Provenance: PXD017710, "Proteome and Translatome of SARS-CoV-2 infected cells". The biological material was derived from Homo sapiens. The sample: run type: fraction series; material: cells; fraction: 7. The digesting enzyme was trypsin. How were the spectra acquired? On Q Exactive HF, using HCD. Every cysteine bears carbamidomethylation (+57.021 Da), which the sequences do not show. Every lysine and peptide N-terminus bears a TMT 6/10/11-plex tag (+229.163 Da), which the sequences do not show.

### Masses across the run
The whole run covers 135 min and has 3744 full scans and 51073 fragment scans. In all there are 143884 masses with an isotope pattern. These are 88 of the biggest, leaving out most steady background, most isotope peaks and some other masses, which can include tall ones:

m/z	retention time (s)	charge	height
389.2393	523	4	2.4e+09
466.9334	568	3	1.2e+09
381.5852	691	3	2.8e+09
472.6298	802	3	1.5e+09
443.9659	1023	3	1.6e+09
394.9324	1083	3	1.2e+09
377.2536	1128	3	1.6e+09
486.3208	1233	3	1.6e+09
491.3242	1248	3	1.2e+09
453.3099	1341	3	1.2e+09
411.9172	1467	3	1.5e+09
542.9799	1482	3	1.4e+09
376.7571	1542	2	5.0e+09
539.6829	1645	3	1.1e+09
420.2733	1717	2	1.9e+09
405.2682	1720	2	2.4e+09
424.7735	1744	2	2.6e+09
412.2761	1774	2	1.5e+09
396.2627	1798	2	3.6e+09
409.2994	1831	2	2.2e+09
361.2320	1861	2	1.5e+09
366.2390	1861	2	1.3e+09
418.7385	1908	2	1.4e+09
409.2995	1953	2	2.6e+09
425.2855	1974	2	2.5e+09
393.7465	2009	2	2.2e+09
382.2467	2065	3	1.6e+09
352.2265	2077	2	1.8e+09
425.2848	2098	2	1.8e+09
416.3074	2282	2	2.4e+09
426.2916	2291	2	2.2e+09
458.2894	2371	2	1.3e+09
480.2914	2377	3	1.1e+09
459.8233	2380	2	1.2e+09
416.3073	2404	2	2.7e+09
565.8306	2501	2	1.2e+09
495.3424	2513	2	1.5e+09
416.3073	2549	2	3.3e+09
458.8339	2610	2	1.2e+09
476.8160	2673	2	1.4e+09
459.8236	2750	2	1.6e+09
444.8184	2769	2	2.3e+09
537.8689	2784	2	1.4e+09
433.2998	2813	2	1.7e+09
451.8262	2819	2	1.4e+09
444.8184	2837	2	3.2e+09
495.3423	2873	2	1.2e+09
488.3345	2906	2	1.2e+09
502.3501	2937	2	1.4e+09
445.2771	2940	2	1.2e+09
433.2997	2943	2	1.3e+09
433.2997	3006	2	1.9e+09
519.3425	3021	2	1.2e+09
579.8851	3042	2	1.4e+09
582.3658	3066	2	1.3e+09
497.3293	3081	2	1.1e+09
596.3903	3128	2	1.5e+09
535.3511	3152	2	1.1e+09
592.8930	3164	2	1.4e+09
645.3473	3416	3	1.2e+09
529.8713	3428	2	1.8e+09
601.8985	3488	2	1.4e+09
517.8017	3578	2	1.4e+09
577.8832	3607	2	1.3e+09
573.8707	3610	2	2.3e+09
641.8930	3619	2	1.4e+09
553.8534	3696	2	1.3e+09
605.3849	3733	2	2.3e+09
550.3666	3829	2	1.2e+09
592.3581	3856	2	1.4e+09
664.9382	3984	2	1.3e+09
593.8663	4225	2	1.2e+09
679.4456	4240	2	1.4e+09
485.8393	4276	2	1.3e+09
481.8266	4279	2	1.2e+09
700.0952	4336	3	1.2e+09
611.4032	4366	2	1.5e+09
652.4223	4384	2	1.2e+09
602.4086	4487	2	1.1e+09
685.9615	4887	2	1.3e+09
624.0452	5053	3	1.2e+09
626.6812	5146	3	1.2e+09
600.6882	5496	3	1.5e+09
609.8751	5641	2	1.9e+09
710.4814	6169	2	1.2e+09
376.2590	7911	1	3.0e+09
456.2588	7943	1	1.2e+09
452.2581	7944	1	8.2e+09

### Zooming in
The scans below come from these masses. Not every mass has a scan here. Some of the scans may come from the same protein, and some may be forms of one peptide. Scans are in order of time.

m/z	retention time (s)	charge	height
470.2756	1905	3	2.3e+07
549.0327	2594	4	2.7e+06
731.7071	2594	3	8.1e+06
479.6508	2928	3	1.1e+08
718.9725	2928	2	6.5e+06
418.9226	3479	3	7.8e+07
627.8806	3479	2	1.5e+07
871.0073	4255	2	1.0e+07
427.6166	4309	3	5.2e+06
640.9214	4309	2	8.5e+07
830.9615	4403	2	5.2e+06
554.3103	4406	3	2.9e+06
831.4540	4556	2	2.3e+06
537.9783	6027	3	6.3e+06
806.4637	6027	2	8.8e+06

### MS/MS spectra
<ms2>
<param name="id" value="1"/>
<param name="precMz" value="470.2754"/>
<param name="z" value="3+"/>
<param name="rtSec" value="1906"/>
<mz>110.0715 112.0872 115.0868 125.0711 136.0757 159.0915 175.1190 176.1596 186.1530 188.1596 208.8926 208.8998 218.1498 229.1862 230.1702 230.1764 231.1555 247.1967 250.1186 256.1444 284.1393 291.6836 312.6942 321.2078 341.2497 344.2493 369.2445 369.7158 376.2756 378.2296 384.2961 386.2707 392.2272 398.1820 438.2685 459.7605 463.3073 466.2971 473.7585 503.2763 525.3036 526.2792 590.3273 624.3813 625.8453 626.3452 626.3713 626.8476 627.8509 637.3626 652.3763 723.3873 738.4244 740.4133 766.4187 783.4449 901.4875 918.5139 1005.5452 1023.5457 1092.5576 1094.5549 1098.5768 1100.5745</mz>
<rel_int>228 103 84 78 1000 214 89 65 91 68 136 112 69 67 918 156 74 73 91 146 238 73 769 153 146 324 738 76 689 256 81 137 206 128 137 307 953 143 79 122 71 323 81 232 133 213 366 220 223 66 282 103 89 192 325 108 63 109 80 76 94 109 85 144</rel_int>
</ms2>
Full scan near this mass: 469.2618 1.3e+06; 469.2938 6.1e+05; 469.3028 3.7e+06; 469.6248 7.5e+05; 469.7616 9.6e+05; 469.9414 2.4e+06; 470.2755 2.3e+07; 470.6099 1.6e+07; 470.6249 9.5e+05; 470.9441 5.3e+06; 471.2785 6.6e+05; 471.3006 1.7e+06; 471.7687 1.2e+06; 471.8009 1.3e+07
Shortlist: {"RPWNYSK": "high"}
Fragment matches:
136.0757: imm. Y
463.3073: y2
230.1702: whole tag
376.2756: y1
626.3713: y3
766.4187: b4-NH3
652.3763: b3-NH3
159.0915: imm. W
392.2272: b4(2+)
740.4133: y4
466.2971: b2-NH3
386.2707: b1
398.1820: int PWN
503.2763: y6-H2O(2+)
783.4449: b4
723.3873: y4-NH3
112.0872: imm. R-NH3
473.7585: b5(2+)
1023.5457: y6

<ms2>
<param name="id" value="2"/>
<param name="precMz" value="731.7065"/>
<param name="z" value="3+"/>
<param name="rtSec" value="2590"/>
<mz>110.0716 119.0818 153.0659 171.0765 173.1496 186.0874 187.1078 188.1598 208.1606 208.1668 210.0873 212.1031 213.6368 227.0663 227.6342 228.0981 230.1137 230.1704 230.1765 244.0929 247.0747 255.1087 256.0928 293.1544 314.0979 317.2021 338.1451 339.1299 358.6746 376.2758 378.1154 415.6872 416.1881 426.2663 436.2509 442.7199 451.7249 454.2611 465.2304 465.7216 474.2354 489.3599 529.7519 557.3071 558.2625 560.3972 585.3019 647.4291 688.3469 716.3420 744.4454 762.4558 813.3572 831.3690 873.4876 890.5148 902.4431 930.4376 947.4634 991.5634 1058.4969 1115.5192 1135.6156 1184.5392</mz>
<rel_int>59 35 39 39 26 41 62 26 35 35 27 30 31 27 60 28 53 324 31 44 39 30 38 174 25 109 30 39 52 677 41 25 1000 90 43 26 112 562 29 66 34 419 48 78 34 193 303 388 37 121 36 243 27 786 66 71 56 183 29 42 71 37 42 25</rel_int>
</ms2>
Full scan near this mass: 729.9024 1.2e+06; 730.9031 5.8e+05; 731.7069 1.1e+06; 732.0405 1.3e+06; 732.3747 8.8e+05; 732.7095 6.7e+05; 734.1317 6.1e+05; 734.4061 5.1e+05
Shortlist: {"SHMMDVQGSTQDSAIK": "high"}
Fragment matches:
416.1881: b5(2+)
831.3690: b5
376.2758: y1
454.2611: b2
489.3599: y2
647.4291: y4
230.1704: whole tag
585.3019: b3
762.4558: y5
560.3972: y3
930.4376: b6
293.1544: b3(2+)
716.3420: b4
317.2021: b1
426.2663: a2
557.3071: a3
1058.4969: b7
890.5148: y6
873.4876: y6-NH3
465.7216: b6(2+)
227.6342: b2(2+)
110.0716: imm. H
902.4431: a6
230.1137: int TQ
358.6746: b4(2+)
529.7519: b7(2+)
244.0929: int QD
436.2509: b2-H2O
991.5634: y7
1135.6156: y9
378.1154: int MMD
186.0874: int QG
247.0747: int MD
1115.5192: b8
688.3469: a4
744.4454: y5-H2O
558.2625: b8(2+)
212.1031: int TQ-H2O
813.3572: b5-H2O
1184.5392: b9-H2O

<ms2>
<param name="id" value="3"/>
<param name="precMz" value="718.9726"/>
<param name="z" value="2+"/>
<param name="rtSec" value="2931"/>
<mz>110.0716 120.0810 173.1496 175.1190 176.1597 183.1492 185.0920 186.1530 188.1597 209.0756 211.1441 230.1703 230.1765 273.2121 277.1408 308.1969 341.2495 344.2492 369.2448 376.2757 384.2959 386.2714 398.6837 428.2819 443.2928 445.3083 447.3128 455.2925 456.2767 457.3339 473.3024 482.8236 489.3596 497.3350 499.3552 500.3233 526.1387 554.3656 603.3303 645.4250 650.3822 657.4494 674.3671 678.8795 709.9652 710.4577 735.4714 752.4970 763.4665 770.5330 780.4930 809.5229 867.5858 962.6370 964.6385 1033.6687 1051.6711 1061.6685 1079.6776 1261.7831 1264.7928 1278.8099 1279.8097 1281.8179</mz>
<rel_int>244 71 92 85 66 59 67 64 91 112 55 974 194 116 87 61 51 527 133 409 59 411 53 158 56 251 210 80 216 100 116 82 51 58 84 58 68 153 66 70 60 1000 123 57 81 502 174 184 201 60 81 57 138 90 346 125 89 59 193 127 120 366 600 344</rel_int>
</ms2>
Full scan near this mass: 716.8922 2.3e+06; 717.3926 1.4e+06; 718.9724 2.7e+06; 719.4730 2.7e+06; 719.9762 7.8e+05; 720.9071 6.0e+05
Shortlist: {"RSPPIPLAK": "high"}
Fragment matches:
657.4494: y4
230.1703: whole tag
710.4577: p-NH3(2+)
386.2714: b1
376.2757: y1
964.6385: y7
445.3083: a2
456.2767: b2-NH3
447.3128: y2
763.4665: b5-NH3
752.4970: a5
867.5858: y6
1033.6687: y8-H2O
473.3024: b2
1051.6711: y8
482.8236: y7(2+)
709.9652: p-H2O(2+)
780.4930: b5
455.2925: b2-H2O
185.0920: int SP
308.1969: int PPI
770.5330: y5
650.3822: b4-NH3
183.1492: int PI-CO
1061.6685: b8
211.1441: int PI

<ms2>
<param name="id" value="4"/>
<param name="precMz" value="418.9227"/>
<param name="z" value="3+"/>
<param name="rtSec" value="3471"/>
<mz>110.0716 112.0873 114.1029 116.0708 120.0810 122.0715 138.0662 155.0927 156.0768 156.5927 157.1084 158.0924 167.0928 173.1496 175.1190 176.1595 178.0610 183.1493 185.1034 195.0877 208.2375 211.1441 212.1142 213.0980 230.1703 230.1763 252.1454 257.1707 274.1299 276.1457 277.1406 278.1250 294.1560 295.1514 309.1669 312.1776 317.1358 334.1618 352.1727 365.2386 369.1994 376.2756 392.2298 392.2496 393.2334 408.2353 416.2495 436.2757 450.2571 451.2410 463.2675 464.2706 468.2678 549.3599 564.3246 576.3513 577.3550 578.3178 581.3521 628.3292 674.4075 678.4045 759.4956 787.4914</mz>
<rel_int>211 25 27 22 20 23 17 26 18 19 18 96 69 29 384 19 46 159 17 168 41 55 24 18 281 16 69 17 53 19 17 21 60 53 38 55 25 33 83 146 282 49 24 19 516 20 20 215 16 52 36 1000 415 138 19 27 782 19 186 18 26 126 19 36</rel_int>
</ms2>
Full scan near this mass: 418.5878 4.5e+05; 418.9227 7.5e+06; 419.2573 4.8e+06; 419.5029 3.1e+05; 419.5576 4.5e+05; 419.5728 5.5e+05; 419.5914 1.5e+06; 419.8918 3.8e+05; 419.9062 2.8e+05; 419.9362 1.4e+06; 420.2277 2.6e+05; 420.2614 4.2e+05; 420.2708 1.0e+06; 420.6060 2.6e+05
Shortlist: {"YALPLVGHR": "high"}
Fragment matches:
464.2706: b2
577.3550: b3
393.2334: b1
468.2678: y4
175.1190: y1
369.1994: y3
230.1703: whole tag
436.2757: a2
110.0716: imm. H
581.3521: y5
195.0877: int GH
183.1493: int LP-CO
365.2386: a1
549.3599: a3
678.4045: y6
158.0924: y1-NH3
352.1727: y3-NH3
167.0928: int GH-CO
294.1560: int VGH
211.1441: int LP
312.1776: y2
295.1514: y2-NH3
451.2410: y4-NH3
787.4914: b5
674.4075: b4
112.0873: imm. R-NH3
564.3246: y5-NH3
759.4956: a5
156.5927: y2(2+)
157.1084: y1-H2O
185.1034: y3(2+)
450.2571: y4-H2O

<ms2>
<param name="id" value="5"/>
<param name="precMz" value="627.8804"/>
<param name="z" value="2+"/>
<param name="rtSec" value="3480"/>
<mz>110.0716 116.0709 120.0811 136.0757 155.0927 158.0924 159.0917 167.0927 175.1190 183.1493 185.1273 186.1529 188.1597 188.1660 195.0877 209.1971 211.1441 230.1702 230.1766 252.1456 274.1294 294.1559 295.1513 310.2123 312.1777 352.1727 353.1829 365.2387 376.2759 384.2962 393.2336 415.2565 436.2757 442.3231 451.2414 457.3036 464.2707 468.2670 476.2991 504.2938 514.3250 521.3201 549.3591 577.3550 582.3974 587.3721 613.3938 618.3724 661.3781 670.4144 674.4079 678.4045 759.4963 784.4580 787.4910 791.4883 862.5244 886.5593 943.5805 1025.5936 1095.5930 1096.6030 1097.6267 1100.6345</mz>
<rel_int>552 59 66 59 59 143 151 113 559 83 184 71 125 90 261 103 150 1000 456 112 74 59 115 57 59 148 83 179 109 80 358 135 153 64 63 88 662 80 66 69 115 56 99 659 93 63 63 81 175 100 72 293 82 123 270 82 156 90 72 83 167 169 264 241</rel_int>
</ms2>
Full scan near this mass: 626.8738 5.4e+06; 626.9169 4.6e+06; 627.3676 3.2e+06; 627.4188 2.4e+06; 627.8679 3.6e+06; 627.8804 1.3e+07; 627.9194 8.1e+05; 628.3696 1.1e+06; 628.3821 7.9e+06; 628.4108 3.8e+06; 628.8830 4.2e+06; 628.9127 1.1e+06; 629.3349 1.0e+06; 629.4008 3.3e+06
The same neutral mass as scan 4, at another charge and at about the same time. Shared peaks include scan 4's b2, b3, b4, b5, y1, y2, y4 and y6.
Shortlist: {"YALPLVGHR": "high"}
Fragment matches:
230.1702: whole tag
464.2707: b2
577.3550: b3
175.1190: y1
110.0716: imm. H
393.2336: b1
678.4045: y6
787.4910: b5
195.0877: int GH
185.1273: int AL
365.2387: a1
661.3781: y6-NH3
862.5244: y8
436.2757: a2
211.1441: int LP
352.1727: y3-NH3
158.0924: y1-NH3
295.1513: y2-NH3
167.0927: int GH-CO
549.3591: a3
886.5593: b6
183.1493: int LP-CO
759.4963: a5
791.4883: y7
468.2670: y4
674.4079: b4
943.5805: b7
504.2938: int PLVGH
451.2414: y4-NH3
312.1777: y2
294.1559: int VGH
136.0757: imm. Y
310.2123: int PLV

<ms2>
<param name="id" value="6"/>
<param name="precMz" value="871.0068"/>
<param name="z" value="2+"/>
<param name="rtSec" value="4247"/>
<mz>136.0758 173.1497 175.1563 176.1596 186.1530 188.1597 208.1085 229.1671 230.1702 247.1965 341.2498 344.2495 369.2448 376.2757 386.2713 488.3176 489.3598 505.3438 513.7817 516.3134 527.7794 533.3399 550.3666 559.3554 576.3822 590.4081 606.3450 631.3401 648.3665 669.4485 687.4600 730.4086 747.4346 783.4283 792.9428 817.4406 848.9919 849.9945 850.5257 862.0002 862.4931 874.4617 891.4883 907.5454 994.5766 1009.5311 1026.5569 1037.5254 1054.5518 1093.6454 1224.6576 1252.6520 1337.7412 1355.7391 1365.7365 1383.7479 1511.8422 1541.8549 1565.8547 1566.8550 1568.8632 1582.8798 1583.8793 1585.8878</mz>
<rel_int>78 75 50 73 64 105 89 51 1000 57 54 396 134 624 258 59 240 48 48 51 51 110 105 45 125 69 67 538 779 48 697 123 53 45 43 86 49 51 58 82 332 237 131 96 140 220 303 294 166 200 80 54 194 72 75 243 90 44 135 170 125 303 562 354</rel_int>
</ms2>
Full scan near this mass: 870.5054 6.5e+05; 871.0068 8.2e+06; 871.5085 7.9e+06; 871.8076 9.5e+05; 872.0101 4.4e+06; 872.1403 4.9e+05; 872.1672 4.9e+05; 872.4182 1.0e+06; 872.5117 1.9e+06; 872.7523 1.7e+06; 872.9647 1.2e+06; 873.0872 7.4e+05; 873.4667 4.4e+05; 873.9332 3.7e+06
Shortlist: {"RFDVSGYPTLK": "low", "RFDVSGYPTIK": "low"}
Leucine and isoleucine cannot be told apart here.
Fragment matches (first sequence):
230.1702: whole tag
648.3665: b3
687.4600: y4
376.2757: y1
631.3401: b3-NH3
862.4931: p-NH3(2+)
1026.5569: a7
1037.5254: b7-NH3
386.2713: b1
489.3598: y2
874.4617: b6-NH3
1093.6454: y8
1337.7412: y10-H2O
1054.5518: b7
994.5766: y7
891.4883: b6
730.4086: b4-NH3
533.3399: b2
907.5454: y6
817.4406: b5-NH3
862.0002: p-H2O(2+)
1224.6576: a9
136.0758: imm. Y
1365.7365: b10
1355.7391: y10
590.4081: y3
850.5257: y5
1252.6520: b9
747.4346: b4
516.3134: b2-NH3
527.7794: b7(2+)
669.4485: y4-H2O
505.3438: a2

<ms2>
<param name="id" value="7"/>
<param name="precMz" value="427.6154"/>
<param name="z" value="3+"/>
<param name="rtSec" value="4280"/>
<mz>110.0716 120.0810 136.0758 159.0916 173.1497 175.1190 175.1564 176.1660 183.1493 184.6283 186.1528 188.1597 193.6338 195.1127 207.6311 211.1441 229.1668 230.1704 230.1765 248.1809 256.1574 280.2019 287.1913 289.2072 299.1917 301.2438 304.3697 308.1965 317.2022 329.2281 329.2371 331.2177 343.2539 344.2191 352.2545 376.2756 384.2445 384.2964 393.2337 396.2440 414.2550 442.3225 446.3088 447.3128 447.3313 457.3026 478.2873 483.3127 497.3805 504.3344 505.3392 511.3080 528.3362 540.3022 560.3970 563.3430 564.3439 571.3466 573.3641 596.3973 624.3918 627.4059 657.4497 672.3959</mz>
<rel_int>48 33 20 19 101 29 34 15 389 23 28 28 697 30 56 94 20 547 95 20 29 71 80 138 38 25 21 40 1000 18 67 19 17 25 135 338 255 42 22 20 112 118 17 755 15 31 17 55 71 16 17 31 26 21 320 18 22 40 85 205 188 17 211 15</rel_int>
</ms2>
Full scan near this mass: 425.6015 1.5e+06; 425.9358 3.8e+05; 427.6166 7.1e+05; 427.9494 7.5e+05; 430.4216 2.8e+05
Relative to scan 3, the neutral mass is about 156.11 Da lighter. The peaks in common include that scan's y1, y2 and y4. Moved by the same mass: that scan's b2 to 317.2022 (b1 here), b5 to 624.3918 (b4 here).
Shortlist: {"SPPIPLAK": "high"}
Fragment matches:
317.2022: b1
447.3128: y2
230.1704: whole tag
183.1493: int PI-CO
376.2756: y1
560.3970: y3
657.4497: y4
596.3973: a4
624.3918: b4
289.2072: a1
414.2550: b2
211.1441: int PI
483.3127: a3
308.1965: int PPI
511.3080: b3
195.1127: int PP
396.2440: b2-H2O
329.2281: y4(2+)

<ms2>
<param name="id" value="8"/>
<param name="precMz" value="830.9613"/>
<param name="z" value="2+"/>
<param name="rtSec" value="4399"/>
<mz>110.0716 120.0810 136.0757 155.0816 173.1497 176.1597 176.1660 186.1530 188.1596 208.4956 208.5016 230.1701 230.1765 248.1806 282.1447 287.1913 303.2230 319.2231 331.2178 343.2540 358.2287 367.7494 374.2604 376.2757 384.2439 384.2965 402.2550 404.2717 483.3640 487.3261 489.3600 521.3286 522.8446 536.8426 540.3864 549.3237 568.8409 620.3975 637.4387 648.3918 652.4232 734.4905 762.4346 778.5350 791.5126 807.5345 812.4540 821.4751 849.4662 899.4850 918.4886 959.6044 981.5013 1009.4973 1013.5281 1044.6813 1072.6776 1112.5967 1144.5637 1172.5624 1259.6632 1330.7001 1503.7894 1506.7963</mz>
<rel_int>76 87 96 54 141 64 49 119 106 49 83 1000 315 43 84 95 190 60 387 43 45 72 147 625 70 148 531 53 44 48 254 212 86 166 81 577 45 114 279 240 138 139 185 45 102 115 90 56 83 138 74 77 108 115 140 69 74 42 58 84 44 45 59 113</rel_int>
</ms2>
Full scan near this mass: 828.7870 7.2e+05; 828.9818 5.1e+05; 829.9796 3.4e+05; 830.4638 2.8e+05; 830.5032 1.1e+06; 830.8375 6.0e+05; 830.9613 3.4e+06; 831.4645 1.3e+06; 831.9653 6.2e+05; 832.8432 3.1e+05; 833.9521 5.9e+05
Shortlist: {"TAFVNSCYIK": "high"}
Fragment matches:
230.1701: whole tag
376.2757: y1
549.3237: b3
402.2550: b2
331.2178: b1
489.3600: y2
648.3918: b4
521.3286: a3
303.2230: a1
762.4346: b5
374.2604: a2
1013.5281: y6
652.4232: y3
899.4850: y5
1009.4973: b7
620.3975: a4
981.5013: a7
136.0757: imm. Y
812.4540: y4
120.0810: imm. F
1172.5624: b8
849.4662: b6
384.2439: b2-H2O
1144.5637: a8
821.4751: a6
1330.7001: y9
1259.6632: y8
1112.5967: y7

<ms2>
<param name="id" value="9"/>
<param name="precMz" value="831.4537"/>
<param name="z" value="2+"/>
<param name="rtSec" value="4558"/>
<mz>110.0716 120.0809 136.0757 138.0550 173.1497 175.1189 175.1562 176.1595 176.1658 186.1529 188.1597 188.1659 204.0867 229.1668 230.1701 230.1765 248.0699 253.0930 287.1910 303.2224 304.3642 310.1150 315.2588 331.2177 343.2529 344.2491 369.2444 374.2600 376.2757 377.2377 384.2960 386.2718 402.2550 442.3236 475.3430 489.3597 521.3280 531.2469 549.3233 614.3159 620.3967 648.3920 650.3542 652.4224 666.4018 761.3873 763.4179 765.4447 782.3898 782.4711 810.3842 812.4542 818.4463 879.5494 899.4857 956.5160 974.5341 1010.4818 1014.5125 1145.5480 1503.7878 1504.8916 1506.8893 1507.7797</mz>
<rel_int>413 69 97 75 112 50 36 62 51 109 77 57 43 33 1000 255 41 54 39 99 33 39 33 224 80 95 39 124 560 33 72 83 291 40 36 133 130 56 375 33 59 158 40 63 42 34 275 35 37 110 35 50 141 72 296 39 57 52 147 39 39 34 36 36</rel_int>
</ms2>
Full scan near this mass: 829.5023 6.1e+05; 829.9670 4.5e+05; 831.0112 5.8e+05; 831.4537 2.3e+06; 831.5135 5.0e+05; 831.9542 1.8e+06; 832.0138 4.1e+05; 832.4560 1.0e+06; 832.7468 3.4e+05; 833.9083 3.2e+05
Against scan 8, this peptide measures about 0.98 Da heavier. The peaks in common include that scan's b2, b3, b4, y1, y2, y3, y4 and y5. Moved by the same mass: that scan's b5 to 763.4179, b7 to 1010.4818, y6 to 1014.5125.
Shortlist: {"TAFVN[+0.9840]SCYIK": "high"}
Fragment matches:
230.1701: whole tag
376.2757: y1
549.3233: b3
899.4857: y5
402.2550: b2
763.4179: b5
331.2177: b1
648.3920: b4
1014.5125: y6
489.3597: y2
521.3280: a3
374.2600: a2
303.2224: a1
136.0757: imm. Y
120.0809: imm. F
652.4224: y3
620.3967: a4
1010.4818: b7
812.4542: y4
248.0699: int SC

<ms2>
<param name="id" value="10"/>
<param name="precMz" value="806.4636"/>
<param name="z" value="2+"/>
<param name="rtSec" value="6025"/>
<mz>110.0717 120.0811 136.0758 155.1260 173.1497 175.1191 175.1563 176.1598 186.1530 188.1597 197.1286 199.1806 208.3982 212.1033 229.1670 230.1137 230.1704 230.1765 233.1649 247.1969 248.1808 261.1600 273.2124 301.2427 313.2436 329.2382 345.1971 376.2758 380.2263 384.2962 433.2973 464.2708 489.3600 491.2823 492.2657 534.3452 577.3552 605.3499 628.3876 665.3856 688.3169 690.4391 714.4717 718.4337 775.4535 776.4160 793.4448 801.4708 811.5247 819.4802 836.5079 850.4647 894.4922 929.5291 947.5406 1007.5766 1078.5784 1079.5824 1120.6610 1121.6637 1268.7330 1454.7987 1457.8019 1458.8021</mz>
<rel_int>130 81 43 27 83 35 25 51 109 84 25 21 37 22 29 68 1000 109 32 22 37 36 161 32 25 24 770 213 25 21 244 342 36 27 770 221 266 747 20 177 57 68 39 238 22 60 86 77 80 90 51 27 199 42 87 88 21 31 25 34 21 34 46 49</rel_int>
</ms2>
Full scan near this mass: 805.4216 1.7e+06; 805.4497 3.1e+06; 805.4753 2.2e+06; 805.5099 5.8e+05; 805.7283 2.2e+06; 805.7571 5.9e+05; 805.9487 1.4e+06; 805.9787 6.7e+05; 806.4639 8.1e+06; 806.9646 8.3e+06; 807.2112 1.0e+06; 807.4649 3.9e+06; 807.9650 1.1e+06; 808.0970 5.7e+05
Shortlist: {"DFLITQMTGK": "high"}
Fragment matches:
230.1704: whole tag
345.1971: b1
492.2657: b2
605.3499: b3
464.2708: a2
577.3552: a3
433.2973: y2
718.4337: b4
534.3452: y3
376.2758: y1
894.4922: y6
665.3856: y4
819.4802: b5
1007.5766: y7
947.5406: b6
793.4448: y5
120.0811: imm. F
801.4708: b5-H2O
230.1137: int TQ
690.4391: a4
776.4160: y5-NH3
929.5291: b6-H2O
261.1600: int FL
1121.6637: y8 13C
233.1649: int FL-CO
1120.6610: y8
212.1033: int TQ-H2O
1078.5784: b7

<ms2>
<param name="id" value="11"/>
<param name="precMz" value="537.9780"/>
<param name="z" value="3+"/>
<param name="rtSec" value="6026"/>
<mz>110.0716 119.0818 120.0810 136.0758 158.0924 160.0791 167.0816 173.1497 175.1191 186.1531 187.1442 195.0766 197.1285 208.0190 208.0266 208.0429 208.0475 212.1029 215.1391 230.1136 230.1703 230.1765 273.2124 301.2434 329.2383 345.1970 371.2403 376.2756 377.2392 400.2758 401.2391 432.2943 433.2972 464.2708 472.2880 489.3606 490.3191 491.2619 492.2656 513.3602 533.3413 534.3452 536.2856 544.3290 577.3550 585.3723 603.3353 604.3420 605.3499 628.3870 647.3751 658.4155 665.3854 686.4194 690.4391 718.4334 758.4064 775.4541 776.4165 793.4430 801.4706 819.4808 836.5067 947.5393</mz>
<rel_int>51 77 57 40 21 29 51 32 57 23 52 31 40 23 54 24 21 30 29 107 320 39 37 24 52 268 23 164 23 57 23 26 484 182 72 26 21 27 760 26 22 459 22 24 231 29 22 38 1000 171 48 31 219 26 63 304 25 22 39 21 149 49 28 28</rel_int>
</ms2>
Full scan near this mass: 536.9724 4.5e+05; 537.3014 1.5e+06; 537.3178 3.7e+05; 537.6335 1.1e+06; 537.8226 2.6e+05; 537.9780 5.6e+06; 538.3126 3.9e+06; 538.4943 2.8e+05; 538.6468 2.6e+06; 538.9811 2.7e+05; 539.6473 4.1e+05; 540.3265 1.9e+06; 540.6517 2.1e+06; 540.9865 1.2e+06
Same neutral mass as scan 10, in a different charge state and at about the same time. The peaks in common include that scan's b4, b5, b6, y1, y2, y3, y4 and y5.
Shortlist: {"DFLITQMTGK": "high"}
Fragment matches:
605.3499: b3
492.2656: b2
433.2972: y2
534.3452: y3
230.1703: whole tag
718.4334: b4
345.1970: b1
577.3550: a3
665.3854: y4
464.2708: a2
376.2756: y1
801.4706: b5-H2O
230.1136: int TQ
690.4391: a4
120.0810: imm. F
187.1442: int IT-CO
819.4808: b5
647.3751: y4-H2O
197.1285: int IT-H2O
776.4165: y5-NH3
212.1029: int TQ-H2O
215.1391: int IT
947.5393: b6
793.4430: y5

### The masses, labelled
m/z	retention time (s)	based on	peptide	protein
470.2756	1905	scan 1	RPWNYSK	MRPL44
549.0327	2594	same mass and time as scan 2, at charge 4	SHMMDVQGSTQDSAIK	PDIA4
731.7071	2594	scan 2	SHMMDVQGSTQDSAIK	PDIA4
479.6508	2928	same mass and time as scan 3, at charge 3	RSPPIPLAK	PDIA4
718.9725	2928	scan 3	RSPPIPLAK	PDIA4
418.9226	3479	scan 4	YALPLVGHR	PDIA4
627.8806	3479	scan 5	YALPLVGHR	PDIA4
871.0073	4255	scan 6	RFDVSGYPTLK (I or L uncertain)	PDIA4
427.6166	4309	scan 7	SPPIPLAK	PDIA4
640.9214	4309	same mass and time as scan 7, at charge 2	SPPIPLAK	PDIA4
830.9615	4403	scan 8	TAFVNSCYIK	MRPL44
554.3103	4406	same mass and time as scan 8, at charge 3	TAFVNSCYIK	MRPL44
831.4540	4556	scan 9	TAFVN[+0.9840]SCYIK	MRPL44
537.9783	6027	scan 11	DFLITQMTGK	MRPL44
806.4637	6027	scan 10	DFLITQMTGK	MRPL44

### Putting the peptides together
- Scans 1, 8, 9, 10 and 11: 3 peptides of Large ribosomal subunit protein mL44 (MRPL44, Q9H9J2). These scans cover residues 90-99, 217-226 and 312-318 of its 332 residues.
- Scans 2, 3, 4, 5, 6 and 7: 5 peptides of Protein disulfide-isomerase A4 (PDIA4, P13667). These scans cover residues 131-141, 226-234, 371-386 and 392-400 of its 645 residues.